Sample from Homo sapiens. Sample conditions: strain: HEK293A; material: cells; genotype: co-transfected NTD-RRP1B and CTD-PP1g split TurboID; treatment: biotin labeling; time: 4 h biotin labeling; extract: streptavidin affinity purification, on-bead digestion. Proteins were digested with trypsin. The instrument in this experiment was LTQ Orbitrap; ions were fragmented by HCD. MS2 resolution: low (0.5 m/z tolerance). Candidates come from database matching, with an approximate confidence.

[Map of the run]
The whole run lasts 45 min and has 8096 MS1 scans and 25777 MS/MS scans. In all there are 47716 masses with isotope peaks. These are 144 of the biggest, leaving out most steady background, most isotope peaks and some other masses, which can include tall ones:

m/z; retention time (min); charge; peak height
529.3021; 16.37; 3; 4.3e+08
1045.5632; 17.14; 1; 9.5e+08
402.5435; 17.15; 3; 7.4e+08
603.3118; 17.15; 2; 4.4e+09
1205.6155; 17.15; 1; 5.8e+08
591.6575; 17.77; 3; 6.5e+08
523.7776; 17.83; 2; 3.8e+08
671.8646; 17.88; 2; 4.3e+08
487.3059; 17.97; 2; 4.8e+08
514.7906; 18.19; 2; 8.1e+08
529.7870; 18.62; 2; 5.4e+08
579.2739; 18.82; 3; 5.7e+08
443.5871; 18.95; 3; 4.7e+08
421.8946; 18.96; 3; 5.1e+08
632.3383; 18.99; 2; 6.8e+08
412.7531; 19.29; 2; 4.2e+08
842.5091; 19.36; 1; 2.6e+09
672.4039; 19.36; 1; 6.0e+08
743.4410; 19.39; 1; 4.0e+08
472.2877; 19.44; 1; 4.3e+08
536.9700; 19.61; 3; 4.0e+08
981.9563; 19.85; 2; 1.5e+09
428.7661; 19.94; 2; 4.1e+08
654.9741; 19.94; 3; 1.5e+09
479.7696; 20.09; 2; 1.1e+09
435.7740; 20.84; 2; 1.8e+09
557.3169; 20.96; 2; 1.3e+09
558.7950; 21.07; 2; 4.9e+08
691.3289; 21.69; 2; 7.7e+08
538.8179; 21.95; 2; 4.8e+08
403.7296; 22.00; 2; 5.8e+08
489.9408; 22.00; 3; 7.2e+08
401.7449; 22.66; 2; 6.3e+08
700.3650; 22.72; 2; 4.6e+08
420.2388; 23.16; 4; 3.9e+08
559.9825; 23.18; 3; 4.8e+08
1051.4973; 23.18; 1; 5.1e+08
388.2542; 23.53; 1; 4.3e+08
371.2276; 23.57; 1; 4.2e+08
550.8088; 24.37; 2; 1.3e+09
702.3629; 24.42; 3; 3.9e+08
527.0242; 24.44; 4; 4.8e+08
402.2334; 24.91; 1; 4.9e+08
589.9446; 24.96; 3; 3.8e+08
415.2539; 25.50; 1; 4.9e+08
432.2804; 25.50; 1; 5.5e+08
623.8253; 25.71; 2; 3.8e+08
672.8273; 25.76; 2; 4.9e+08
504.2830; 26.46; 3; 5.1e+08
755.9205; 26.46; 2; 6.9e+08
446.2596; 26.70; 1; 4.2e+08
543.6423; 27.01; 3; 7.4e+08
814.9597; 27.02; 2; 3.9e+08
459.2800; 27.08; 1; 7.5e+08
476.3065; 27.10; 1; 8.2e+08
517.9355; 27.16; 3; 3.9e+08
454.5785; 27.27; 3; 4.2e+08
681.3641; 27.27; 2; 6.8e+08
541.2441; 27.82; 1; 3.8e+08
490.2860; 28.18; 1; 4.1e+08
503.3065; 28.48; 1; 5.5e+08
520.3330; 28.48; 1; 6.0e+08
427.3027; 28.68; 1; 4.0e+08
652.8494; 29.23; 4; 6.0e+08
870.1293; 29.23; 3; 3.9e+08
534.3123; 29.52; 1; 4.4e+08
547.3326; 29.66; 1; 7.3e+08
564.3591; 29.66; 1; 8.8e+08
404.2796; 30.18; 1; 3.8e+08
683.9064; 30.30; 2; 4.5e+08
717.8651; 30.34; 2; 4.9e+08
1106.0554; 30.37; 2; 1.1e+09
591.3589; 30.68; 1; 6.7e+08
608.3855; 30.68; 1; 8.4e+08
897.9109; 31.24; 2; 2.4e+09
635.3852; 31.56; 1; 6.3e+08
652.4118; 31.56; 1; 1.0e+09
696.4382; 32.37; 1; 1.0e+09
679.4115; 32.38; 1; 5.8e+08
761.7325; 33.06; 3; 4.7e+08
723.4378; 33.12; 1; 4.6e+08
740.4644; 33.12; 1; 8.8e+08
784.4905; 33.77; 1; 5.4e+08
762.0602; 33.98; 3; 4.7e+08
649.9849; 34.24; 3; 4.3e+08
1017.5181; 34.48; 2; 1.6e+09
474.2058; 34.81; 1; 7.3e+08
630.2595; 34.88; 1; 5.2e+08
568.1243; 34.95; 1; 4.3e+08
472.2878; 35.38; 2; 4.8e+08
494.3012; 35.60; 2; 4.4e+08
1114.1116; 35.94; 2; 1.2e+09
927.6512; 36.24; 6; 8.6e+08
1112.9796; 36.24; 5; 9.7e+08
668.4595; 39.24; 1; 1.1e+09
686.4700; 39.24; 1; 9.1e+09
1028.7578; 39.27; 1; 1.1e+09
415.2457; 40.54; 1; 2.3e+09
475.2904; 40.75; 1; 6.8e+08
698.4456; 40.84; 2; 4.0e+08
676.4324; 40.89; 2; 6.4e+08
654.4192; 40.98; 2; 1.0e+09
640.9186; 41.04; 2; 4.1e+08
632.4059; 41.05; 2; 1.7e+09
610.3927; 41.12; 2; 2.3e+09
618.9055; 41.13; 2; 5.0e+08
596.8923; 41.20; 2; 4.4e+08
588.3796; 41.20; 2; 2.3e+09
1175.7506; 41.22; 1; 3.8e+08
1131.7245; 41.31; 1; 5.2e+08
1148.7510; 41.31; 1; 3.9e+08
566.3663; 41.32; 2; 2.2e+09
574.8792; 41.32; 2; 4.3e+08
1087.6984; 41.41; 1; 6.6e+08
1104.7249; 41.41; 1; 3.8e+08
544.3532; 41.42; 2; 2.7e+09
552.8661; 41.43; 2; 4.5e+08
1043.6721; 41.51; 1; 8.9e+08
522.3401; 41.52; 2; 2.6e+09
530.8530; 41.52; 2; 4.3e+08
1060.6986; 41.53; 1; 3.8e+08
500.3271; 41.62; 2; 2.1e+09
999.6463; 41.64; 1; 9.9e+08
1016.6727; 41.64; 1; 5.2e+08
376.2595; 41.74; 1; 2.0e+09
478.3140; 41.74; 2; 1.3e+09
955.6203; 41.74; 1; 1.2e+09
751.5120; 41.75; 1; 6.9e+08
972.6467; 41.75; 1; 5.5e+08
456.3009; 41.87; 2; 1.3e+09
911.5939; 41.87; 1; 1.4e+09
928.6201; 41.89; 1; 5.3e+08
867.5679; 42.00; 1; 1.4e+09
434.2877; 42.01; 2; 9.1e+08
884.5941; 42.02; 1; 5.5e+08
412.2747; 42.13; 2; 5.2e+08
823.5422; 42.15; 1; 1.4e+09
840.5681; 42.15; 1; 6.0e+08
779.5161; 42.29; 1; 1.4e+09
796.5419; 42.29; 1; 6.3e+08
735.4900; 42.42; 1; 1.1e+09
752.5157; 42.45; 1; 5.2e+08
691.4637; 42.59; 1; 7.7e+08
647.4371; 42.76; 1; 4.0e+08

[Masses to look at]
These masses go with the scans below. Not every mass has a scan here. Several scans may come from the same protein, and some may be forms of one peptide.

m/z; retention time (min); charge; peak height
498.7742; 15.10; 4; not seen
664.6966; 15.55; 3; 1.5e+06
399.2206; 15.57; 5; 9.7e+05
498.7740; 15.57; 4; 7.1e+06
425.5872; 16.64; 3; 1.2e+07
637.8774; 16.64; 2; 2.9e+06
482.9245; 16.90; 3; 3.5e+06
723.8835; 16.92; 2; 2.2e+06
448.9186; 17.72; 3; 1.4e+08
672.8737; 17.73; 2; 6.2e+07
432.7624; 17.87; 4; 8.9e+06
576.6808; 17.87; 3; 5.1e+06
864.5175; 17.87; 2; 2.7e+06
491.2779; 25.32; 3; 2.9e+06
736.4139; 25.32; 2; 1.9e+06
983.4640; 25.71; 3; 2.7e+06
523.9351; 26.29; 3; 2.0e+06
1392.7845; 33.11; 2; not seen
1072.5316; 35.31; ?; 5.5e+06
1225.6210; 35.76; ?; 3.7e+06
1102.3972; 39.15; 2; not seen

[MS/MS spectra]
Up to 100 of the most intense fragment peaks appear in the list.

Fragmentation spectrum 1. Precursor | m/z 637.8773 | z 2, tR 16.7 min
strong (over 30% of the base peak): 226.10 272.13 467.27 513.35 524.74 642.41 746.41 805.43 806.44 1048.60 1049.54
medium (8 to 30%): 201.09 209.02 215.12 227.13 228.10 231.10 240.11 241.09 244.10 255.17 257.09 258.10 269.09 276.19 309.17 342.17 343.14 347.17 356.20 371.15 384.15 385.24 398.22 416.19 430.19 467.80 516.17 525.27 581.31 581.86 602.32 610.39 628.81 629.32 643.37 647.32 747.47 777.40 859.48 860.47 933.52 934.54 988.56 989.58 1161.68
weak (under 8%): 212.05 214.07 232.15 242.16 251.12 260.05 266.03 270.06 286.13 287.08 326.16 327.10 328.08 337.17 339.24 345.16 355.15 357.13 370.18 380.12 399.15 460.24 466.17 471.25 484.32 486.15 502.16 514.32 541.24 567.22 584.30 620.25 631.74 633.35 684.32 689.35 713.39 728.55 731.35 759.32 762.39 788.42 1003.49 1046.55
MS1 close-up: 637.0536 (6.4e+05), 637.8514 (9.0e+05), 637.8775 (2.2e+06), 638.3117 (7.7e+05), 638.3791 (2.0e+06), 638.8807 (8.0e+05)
Best candidate: IIDKYEKIPR [very high, 99%]
Labelled peaks: 272.13: y(2) +PR; 385.24: y(3) +I; 513.35: y(4) +K; 642.41: y(5) +E; 805.43: y(6) +Y; 933.52: y(7) +K; 467.27: y(7)++; 1048.60: y(8) +D; 524.74: y(8)++; 1161.68: y(9) +I; 581.31: y(9)++; 227.13: b(2) +II; 342.17: b(3) +D; 633.35: b(5) +KY; 762.39: b(6) +E; 1003.49: b(8) +KI; 255.17: y(2)-NH3; 788.42: y(6)-NH3; 628.81: p-H2O++; 514.32: y(4) isotope; 643.37: y(5) isotope; 806.44: y(6) isotope; 934.54: y(7) isotope; 1049.54: y(8) isotope

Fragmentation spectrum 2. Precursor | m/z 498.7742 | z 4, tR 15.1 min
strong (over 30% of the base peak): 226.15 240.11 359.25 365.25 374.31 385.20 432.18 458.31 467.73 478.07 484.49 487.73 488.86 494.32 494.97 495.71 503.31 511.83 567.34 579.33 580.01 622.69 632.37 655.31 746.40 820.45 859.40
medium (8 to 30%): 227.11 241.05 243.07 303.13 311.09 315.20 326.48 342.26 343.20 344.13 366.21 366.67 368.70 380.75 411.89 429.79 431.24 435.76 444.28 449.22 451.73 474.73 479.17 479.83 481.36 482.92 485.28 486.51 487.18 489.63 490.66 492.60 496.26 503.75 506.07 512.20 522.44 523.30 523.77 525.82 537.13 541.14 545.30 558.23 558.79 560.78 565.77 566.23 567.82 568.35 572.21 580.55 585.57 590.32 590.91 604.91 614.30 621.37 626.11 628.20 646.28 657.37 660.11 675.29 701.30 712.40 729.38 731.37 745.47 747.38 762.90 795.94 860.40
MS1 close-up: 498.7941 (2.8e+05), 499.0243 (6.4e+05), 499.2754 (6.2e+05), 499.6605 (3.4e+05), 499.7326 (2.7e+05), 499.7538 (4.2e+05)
Best candidate: RAHQKELAAQLNEEAKR [very high, 99%]
Labelled peaks: 374.31: y(3) +AKR; 503.31: y(4) +E; 632.37: y(5) +E; 746.40: y(6) +N; 859.40: y(7) +L; 365.25: b(3) +RAH; 621.37: b(5) +QK; 467.73: b(8)++ +ELA; 567.34: b(10)++ +AQ; 745.47: b(13)++ +LNE; 729.38: y(6)-NH3; 747.38: y(6) isotope; 860.40: y(7) isotope

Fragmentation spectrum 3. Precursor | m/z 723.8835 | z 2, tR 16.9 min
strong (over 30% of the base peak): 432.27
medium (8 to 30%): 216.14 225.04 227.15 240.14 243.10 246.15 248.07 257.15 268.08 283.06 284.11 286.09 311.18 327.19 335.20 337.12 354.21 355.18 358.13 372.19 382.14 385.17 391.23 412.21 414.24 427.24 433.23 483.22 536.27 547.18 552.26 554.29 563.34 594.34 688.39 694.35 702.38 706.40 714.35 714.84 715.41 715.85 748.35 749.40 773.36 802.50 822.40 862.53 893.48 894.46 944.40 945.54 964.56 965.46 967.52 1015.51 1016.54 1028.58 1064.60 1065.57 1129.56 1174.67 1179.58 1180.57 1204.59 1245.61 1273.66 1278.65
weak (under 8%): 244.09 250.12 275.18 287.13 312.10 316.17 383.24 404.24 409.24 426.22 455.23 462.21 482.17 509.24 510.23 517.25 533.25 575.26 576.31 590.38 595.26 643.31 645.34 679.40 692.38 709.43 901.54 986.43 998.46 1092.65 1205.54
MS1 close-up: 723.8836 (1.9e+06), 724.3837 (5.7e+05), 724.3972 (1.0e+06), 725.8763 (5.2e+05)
Best candidate: APVSQAAKFDPSTK [very high, 99%]
Labelled peaks: 248.07: y(2) +TK; 335.20: y(3) +S; 432.27: y(4) +P; 547.18: y(5) +D; 694.35: y(6) +F; 822.40: y(7) +K; 893.48: y(8) +A; 964.56: y(9) +A; 1092.65: y(10) +Q; 1179.58: y(11) +S; 590.38: y(11)++; 1278.65: y(12) +V; 688.39: y(13)++ +P; 268.08: b(3) +APV; 355.18: b(4) +S; 483.22: b(5) +Q; 554.29: b(6) +A; 1015.51: b(10); 414.24: y(4)-H2O; 250.12: b(3)-H2O; 337.12: b(4)-H2O; 536.27: b(6)-H2O; 998.46: b(10)-NH3; 240.14: a(3); 327.19: a(4); 455.23: a(5); 714.84: p-H2O++; 433.23: y(4) isotope; 965.46: y(9) isotope; 1016.54: b(10) isotope; 1180.57: y(11) isotope

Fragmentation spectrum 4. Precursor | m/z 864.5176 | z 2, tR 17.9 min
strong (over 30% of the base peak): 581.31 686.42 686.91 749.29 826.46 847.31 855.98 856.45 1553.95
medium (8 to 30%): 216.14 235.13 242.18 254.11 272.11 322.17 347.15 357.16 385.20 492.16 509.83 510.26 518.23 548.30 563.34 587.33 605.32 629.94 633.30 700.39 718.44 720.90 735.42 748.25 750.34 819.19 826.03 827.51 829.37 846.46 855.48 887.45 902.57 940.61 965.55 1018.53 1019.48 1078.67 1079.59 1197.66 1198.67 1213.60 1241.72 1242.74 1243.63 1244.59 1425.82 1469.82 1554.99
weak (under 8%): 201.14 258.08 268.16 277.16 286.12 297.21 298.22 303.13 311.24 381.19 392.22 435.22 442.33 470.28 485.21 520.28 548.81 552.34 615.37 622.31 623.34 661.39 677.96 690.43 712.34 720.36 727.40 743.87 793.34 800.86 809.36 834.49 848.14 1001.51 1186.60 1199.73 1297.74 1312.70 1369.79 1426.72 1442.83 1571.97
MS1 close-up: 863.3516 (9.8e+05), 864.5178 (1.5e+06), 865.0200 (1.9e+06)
Best candidate: LKDLYIRPNIAQKR [very high, 99%]
Labelled peaks: 303.13: y(2) +KR; 826.46: y(7); 629.94: y(10)++ +YIR; 686.42: y(11)++ +L; 743.87: y(12)++ +D; 242.18: b(2) +LK; 357.16: b(3) +D; 470.28: b(4) +L; 633.30: b(5) +Y; 902.57: b(7) +IR; 1297.74: b(11); 1425.82: b(12) +Q; 1553.95: b(13) +K; 286.12: y(2)-NH3; 485.21: y(4)-NH3; 712.34: y(6)-NH3; 809.36: y(7)-NH3; 965.55: y(8)-NH3; 1078.67: y(9)-NH3; 1241.72: y(10)-NH3; 1469.82: y(12)-NH3; 442.33: a(4); 605.32: a(5); 718.44: a(6); 548.30: y(9)++ or b(9)-H2O++; 855.98: p-H2O++; 856.45: p-NH3++; 827.51: y(7) isotope; 1079.59: y(9)-NH3 isotope; 1242.74: y(10)-NH3 isotope; 1426.72: b(12) isotope; 1554.99: b(13) isotope

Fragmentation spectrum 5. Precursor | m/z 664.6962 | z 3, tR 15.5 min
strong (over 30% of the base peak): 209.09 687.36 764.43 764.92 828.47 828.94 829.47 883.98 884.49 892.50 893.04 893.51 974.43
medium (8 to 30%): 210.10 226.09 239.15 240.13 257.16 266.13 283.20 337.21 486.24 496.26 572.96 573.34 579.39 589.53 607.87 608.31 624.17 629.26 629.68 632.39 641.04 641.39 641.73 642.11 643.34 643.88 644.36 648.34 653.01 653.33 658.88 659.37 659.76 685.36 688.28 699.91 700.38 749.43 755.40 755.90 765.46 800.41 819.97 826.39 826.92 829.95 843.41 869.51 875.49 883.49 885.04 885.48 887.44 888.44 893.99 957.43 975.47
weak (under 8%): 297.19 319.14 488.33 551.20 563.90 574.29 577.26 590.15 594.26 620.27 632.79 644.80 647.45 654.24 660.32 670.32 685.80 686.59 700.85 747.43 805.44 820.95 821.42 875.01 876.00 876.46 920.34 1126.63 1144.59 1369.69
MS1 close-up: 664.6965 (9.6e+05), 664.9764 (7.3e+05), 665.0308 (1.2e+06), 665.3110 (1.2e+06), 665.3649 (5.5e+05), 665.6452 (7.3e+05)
Best candidate: AHQKELAAQLNEEAKRR [very high, 99%]
Labelled peaks: 659.37: y(5); 608.31: y(10)++; 643.34: y(11)++ +A; 699.91: y(12)++ +L; 764.43: y(13)++ +E; 828.47: y(14)++ +K; 892.50: y(15)++ +Q; 209.09: b(2) +AH; 337.21: b(3) +Q; 594.26: b(5) +KE; 1126.63: y(9)-NH3; 319.14: b(3)-H2O; 577.26: b(5)-NH3; 641.39: y(5)-H2O or y(16)+++

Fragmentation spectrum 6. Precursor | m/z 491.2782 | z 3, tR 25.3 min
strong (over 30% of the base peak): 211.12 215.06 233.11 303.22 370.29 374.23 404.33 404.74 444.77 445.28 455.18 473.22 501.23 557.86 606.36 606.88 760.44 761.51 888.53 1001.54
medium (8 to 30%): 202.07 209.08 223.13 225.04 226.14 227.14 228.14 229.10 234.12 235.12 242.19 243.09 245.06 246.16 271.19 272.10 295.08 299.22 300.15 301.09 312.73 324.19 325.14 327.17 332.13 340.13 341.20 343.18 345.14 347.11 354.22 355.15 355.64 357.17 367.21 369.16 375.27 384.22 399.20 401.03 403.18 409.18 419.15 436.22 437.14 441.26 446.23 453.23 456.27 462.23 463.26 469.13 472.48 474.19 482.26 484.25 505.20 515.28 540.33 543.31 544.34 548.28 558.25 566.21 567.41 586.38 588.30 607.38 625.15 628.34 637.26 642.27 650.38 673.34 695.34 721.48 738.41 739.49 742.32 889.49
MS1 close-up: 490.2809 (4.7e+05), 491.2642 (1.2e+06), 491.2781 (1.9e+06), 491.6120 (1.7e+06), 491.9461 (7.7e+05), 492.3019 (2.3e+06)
Best candidate: EMPLLKSEVAAGVK [very high, 99%]
Labelled peaks: 246.16: y(2) +VK; 303.22: y(3) +G; 374.23: y(4) +A; 445.28: y(5) +A; 544.34: y(6) +V; 673.34: y(7) +E; 760.44: y(8) +S; 888.53: y(9) +K; 444.77: y(9)++; 1001.54: y(10) +L; 501.23: y(10)++; 557.86: y(11)++ +L; 606.36: y(12)++ +P; 404.74: y(12)+++; 228.14: y(2)-H2O; 243.09: b(2)-H2O; 340.13: b(3)-H2O; 453.23: b(4)-H2O; 695.34: b(6)-NH3; 233.11: a(2); 446.23: y(5) isotope; 761.51: y(8) isotope; 889.49: y(9) isotope

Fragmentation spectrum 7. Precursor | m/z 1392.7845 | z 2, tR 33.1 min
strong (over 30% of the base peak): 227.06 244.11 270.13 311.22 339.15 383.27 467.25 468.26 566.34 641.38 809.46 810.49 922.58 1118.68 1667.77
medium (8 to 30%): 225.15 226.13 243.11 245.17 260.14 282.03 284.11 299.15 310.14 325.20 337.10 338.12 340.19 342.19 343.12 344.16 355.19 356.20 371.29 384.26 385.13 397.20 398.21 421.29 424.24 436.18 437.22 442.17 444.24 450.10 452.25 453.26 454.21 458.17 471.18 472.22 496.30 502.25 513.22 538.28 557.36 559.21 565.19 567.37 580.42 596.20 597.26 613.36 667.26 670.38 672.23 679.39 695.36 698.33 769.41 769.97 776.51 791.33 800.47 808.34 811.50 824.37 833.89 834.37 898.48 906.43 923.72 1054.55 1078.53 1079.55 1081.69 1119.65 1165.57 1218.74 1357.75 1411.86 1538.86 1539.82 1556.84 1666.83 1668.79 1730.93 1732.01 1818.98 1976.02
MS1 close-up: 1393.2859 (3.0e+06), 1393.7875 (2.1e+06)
Best candidate: VGILLDEASGVNKNQQPVLPAGLQVPK [very high, 99%]
Labelled peaks: 244.11: y(2) +PK; 343.12: y(3) +V; 471.18: y(4) +Q; 641.38: y(6) +GL; 809.46: y(8) +PA; 922.58: y(9) +L; 1118.68: y(11) +PV; 1730.93: y(16); 270.13: b(3) +VGI; 383.27: b(4) +L; 496.30: b(5) +L; 898.48: b(9); 1054.55: b(11) +GV; 1538.86: b(15); 1666.83: b(16) +Q; 1976.02: b(19) +PVL; 226.13: y(2)-H2O; 325.20: y(3)-H2O; 566.34: y(5)-H2O; 695.36: y(7)-NH3; 1357.75: y(13)-NH3; 355.19: a(4); 384.26: b(4) isotope; 810.49: y(8) isotope; 923.72: y(9) isotope; 1119.65: y(11) isotope; 1539.82: b(15) isotope; 1667.77: b(16) isotope; 1732.01: y(16) isotope

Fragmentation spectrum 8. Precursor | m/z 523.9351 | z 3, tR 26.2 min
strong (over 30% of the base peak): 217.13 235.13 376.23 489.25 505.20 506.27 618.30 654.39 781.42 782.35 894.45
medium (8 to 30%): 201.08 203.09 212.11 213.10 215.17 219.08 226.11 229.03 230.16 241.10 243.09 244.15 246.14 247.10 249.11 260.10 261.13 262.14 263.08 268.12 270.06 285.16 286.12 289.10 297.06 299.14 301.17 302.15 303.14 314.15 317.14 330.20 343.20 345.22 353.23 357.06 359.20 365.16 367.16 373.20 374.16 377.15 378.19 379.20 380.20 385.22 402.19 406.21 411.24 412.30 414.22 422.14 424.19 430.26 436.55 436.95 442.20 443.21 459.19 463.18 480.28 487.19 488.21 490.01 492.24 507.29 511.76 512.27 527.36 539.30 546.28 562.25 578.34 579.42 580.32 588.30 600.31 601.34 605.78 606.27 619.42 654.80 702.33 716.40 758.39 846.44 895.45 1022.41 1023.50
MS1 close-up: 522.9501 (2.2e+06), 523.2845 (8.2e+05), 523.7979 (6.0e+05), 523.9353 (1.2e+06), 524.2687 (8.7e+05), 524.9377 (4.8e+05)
Best candidate: FDPSTKIYEISNR [very high, 99%]
Labelled peaks: 289.10: y(2) +NR; 376.23: y(3) +S; 489.25: y(4) +I; 618.30: y(5) +E; 781.42: y(6) +Y; 894.45: y(7) +I; 511.76: y(8)++ +K; 562.25: y(9)++ +T; 605.78: y(10)++ +S; 654.39: y(11)++ +P; 263.08: b(2) +FD; 359.20: y(3)-NH3; 600.31: y(5)-H2O; 235.13: a(2); 377.15: y(3) isotope; 619.42: y(5) isotope; 782.35: y(6) isotope; 895.45: y(7) isotope

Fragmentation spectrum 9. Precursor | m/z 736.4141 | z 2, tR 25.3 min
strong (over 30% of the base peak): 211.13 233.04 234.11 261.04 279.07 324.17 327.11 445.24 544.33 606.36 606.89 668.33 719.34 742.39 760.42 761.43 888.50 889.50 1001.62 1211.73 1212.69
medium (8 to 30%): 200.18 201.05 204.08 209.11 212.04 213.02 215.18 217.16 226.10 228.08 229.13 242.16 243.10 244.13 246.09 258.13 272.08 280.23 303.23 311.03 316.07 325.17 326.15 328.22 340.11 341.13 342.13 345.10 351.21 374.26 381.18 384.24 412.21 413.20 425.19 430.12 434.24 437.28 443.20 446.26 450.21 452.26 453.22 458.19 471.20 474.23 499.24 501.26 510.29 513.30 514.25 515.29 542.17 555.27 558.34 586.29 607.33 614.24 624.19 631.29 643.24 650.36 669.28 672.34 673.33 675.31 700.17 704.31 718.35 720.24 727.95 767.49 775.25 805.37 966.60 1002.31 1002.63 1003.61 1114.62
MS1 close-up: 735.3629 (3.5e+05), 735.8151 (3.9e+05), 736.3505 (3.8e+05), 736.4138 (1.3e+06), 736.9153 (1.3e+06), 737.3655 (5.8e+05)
The same neutral mass as scan 6, in a different charge state and at about the same time. Recurring here: that scan's y(5), y(6), y(7), y(8), y(9), y(10), y(10)++ and y(12)++.
Best candidate: EMPLLKSEVAAGVK [very high, 99%]
Labelled peaks: 246.09: y(2) +VK; 303.23: y(3) +G; 374.26: y(4) +A; 445.24: y(5) +A; 544.33: y(6) +V; 673.33: y(7) +E; 760.42: y(8) +S; 888.50: y(9) +K; 1001.62: y(10) +L; 501.26: y(10)++; 1114.62: y(11) +L; 1211.73: y(12) +P; 606.36: y(12)++; 261.04: b(2) +EM; 471.20: b(4) +PL; 340.11: b(3)-H2O; 453.22: b(4)-H2O; 233.04: a(2); 443.20: a(4); 761.43: y(8) isotope; 889.50: y(9) isotope

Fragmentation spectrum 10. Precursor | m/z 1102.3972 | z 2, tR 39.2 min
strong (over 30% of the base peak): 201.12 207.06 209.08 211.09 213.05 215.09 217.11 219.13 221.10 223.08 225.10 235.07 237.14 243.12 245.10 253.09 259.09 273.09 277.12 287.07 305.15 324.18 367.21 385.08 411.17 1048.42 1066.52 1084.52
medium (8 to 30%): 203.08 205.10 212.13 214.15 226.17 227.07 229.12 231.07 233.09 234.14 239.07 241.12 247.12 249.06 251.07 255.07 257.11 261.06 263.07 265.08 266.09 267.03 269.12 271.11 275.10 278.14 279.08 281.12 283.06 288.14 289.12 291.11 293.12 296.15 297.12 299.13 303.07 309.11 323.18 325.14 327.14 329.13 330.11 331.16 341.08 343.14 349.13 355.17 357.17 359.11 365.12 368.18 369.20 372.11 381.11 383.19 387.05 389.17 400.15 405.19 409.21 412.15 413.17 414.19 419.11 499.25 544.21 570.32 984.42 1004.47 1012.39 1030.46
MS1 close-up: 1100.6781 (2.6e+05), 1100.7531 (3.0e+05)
Best candidate: no peptide assigned

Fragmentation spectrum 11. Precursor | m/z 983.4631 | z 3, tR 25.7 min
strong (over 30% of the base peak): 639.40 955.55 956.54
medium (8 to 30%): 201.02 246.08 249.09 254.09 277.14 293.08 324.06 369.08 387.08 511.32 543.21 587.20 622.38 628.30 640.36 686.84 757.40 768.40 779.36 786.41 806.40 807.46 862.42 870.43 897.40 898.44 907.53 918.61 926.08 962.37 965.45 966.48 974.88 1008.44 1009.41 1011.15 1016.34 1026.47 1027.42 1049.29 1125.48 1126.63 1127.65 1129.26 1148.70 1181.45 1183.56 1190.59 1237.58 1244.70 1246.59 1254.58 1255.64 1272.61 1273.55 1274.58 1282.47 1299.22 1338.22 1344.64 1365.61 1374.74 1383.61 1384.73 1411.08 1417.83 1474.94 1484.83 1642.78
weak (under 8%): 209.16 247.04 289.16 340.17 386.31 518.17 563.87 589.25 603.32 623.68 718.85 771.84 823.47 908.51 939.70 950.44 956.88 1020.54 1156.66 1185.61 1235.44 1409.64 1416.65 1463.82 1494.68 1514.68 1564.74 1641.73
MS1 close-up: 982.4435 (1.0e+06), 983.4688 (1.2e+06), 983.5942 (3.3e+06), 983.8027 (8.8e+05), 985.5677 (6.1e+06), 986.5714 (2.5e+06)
Best candidate: VTEGTIREEQEYEEEVEEEPRPAAK picked at isotope +1 [high, 85%]
Labelled peaks: 289.16: y(3) +AAK; 386.31: y(4) +P; 639.40: y(6) +PR; 768.40: y(7) +E; 897.40: y(8) +E; 1026.47: y(9) +E; 1254.58: y(11) +EV; 1383.61: y(12) +E; 201.02: b(2) +VT; 387.08: b(4) +EG; 757.40: b(7) +TIR; 1272.61: b(11); 1564.74: b(13) +YE; 622.38: y(6)-NH3; 1008.44: y(9)-H2O; 1009.41: y(9)-NH3; 1237.58: y(11)-NH3; 1494.68: y(13)-H2O; 369.08: b(4)-H2O or y(4)-NH3; 1125.48: y(10) or b(10)-H2O; 640.36: y(6) isotope; 1027.42: y(9) isotope; 1273.55: b(11) isotope; 1384.73: y(12) isotope

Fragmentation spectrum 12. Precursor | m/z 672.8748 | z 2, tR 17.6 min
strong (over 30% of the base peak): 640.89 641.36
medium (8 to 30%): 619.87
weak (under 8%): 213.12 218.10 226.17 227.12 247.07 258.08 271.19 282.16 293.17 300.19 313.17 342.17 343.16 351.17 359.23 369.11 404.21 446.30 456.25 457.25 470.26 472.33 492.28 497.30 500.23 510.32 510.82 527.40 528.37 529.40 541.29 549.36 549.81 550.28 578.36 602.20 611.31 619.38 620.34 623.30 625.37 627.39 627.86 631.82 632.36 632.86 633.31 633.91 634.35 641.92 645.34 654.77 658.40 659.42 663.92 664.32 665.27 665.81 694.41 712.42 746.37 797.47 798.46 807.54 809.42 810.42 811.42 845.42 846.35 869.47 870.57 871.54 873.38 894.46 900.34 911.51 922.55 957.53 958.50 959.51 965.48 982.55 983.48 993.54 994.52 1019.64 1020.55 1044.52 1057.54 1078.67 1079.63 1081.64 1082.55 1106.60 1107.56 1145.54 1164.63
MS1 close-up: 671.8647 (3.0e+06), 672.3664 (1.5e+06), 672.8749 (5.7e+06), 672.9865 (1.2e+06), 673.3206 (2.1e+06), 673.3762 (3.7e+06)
Best candidate: VM[Oxidation]VANRGEIAIR [high, 85%] or AGENRLAVM[Oxidation]VLR [very low, 10%]
Another sequence also explains some of the peaks.
Labelled peaks (best match): 472.33: y(4); 658.40: y(6) +GE; 247.07: b(2) +VM[Oxidation]; 271.19: y(2)-NH3; 641.36: y(6)-NH3; 911.51: y(8)-NH3; 982.55: y(9)-NH3; 1081.64: y(10)-NH3; 845.42: a(8); 958.50: a(9); 663.92: p-H2O++; 659.42: y(6) isotope; 983.48: y(9)-NH3 isotope; 1082.55: y(10)-NH3 isotope

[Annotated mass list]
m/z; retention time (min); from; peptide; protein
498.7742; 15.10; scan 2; RAHQKELAAQLNEEAKR; SUPT16H
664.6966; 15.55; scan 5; AHQKELAAQLNEEAKRR; SUPT16H
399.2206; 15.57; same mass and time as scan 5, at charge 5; AHQKELAAQLNEEAKRR; SUPT16H
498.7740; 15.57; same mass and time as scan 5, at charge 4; AHQKELAAQLNEEAKRR; SUPT16H
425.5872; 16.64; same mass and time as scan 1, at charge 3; IIDKYEKIPR; NOC3L
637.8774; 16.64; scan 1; IIDKYEKIPR; NOC3L
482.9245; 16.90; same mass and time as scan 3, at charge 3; APVSQAAKFDPSTK; EXOSC10
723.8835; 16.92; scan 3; APVSQAAKFDPSTK; EXOSC10
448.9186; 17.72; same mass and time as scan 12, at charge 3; VM[Oxidation]VANRGEIAIR; PC
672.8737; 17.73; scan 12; VM[Oxidation]VANRGEIAIR; PC
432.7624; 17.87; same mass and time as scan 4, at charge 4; LKDLYIRPNIAQKR; SUPT16H
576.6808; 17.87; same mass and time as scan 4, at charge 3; LKDLYIRPNIAQKR; SUPT16H
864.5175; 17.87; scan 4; LKDLYIRPNIAQKR; SUPT16H
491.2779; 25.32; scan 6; EMPLLKSEVAAGVK; EXOSC10
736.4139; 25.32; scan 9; EMPLLKSEVAAGVK; EXOSC10
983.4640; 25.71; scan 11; VTEGTIREEQEYEEEVEEEPRPAAK picked at isotope +1; EPB41L2
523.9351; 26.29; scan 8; FDPSTKIYEISNR; EXOSC10
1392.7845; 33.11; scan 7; VGILLDEASGVNKNQQPVLPAGLQVPK; EXOSC10
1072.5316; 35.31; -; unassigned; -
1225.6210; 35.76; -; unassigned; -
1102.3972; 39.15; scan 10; unassigned; -

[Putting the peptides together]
- Scans 2, 4 and 5: 3 peptides of FACT complex subunit SPT16 (SUPT16H, Q9Y5B9). These scans cover residues 475-492 and 662-675 of its 1047 residues.
- Scans 3, 6, 7, 8 and 9: 4 peptides of Exosome complex component 10 (EXOSC10, Q01780). These scans cover residues 124-150, 578-591 and 703-723 of its 885 residues.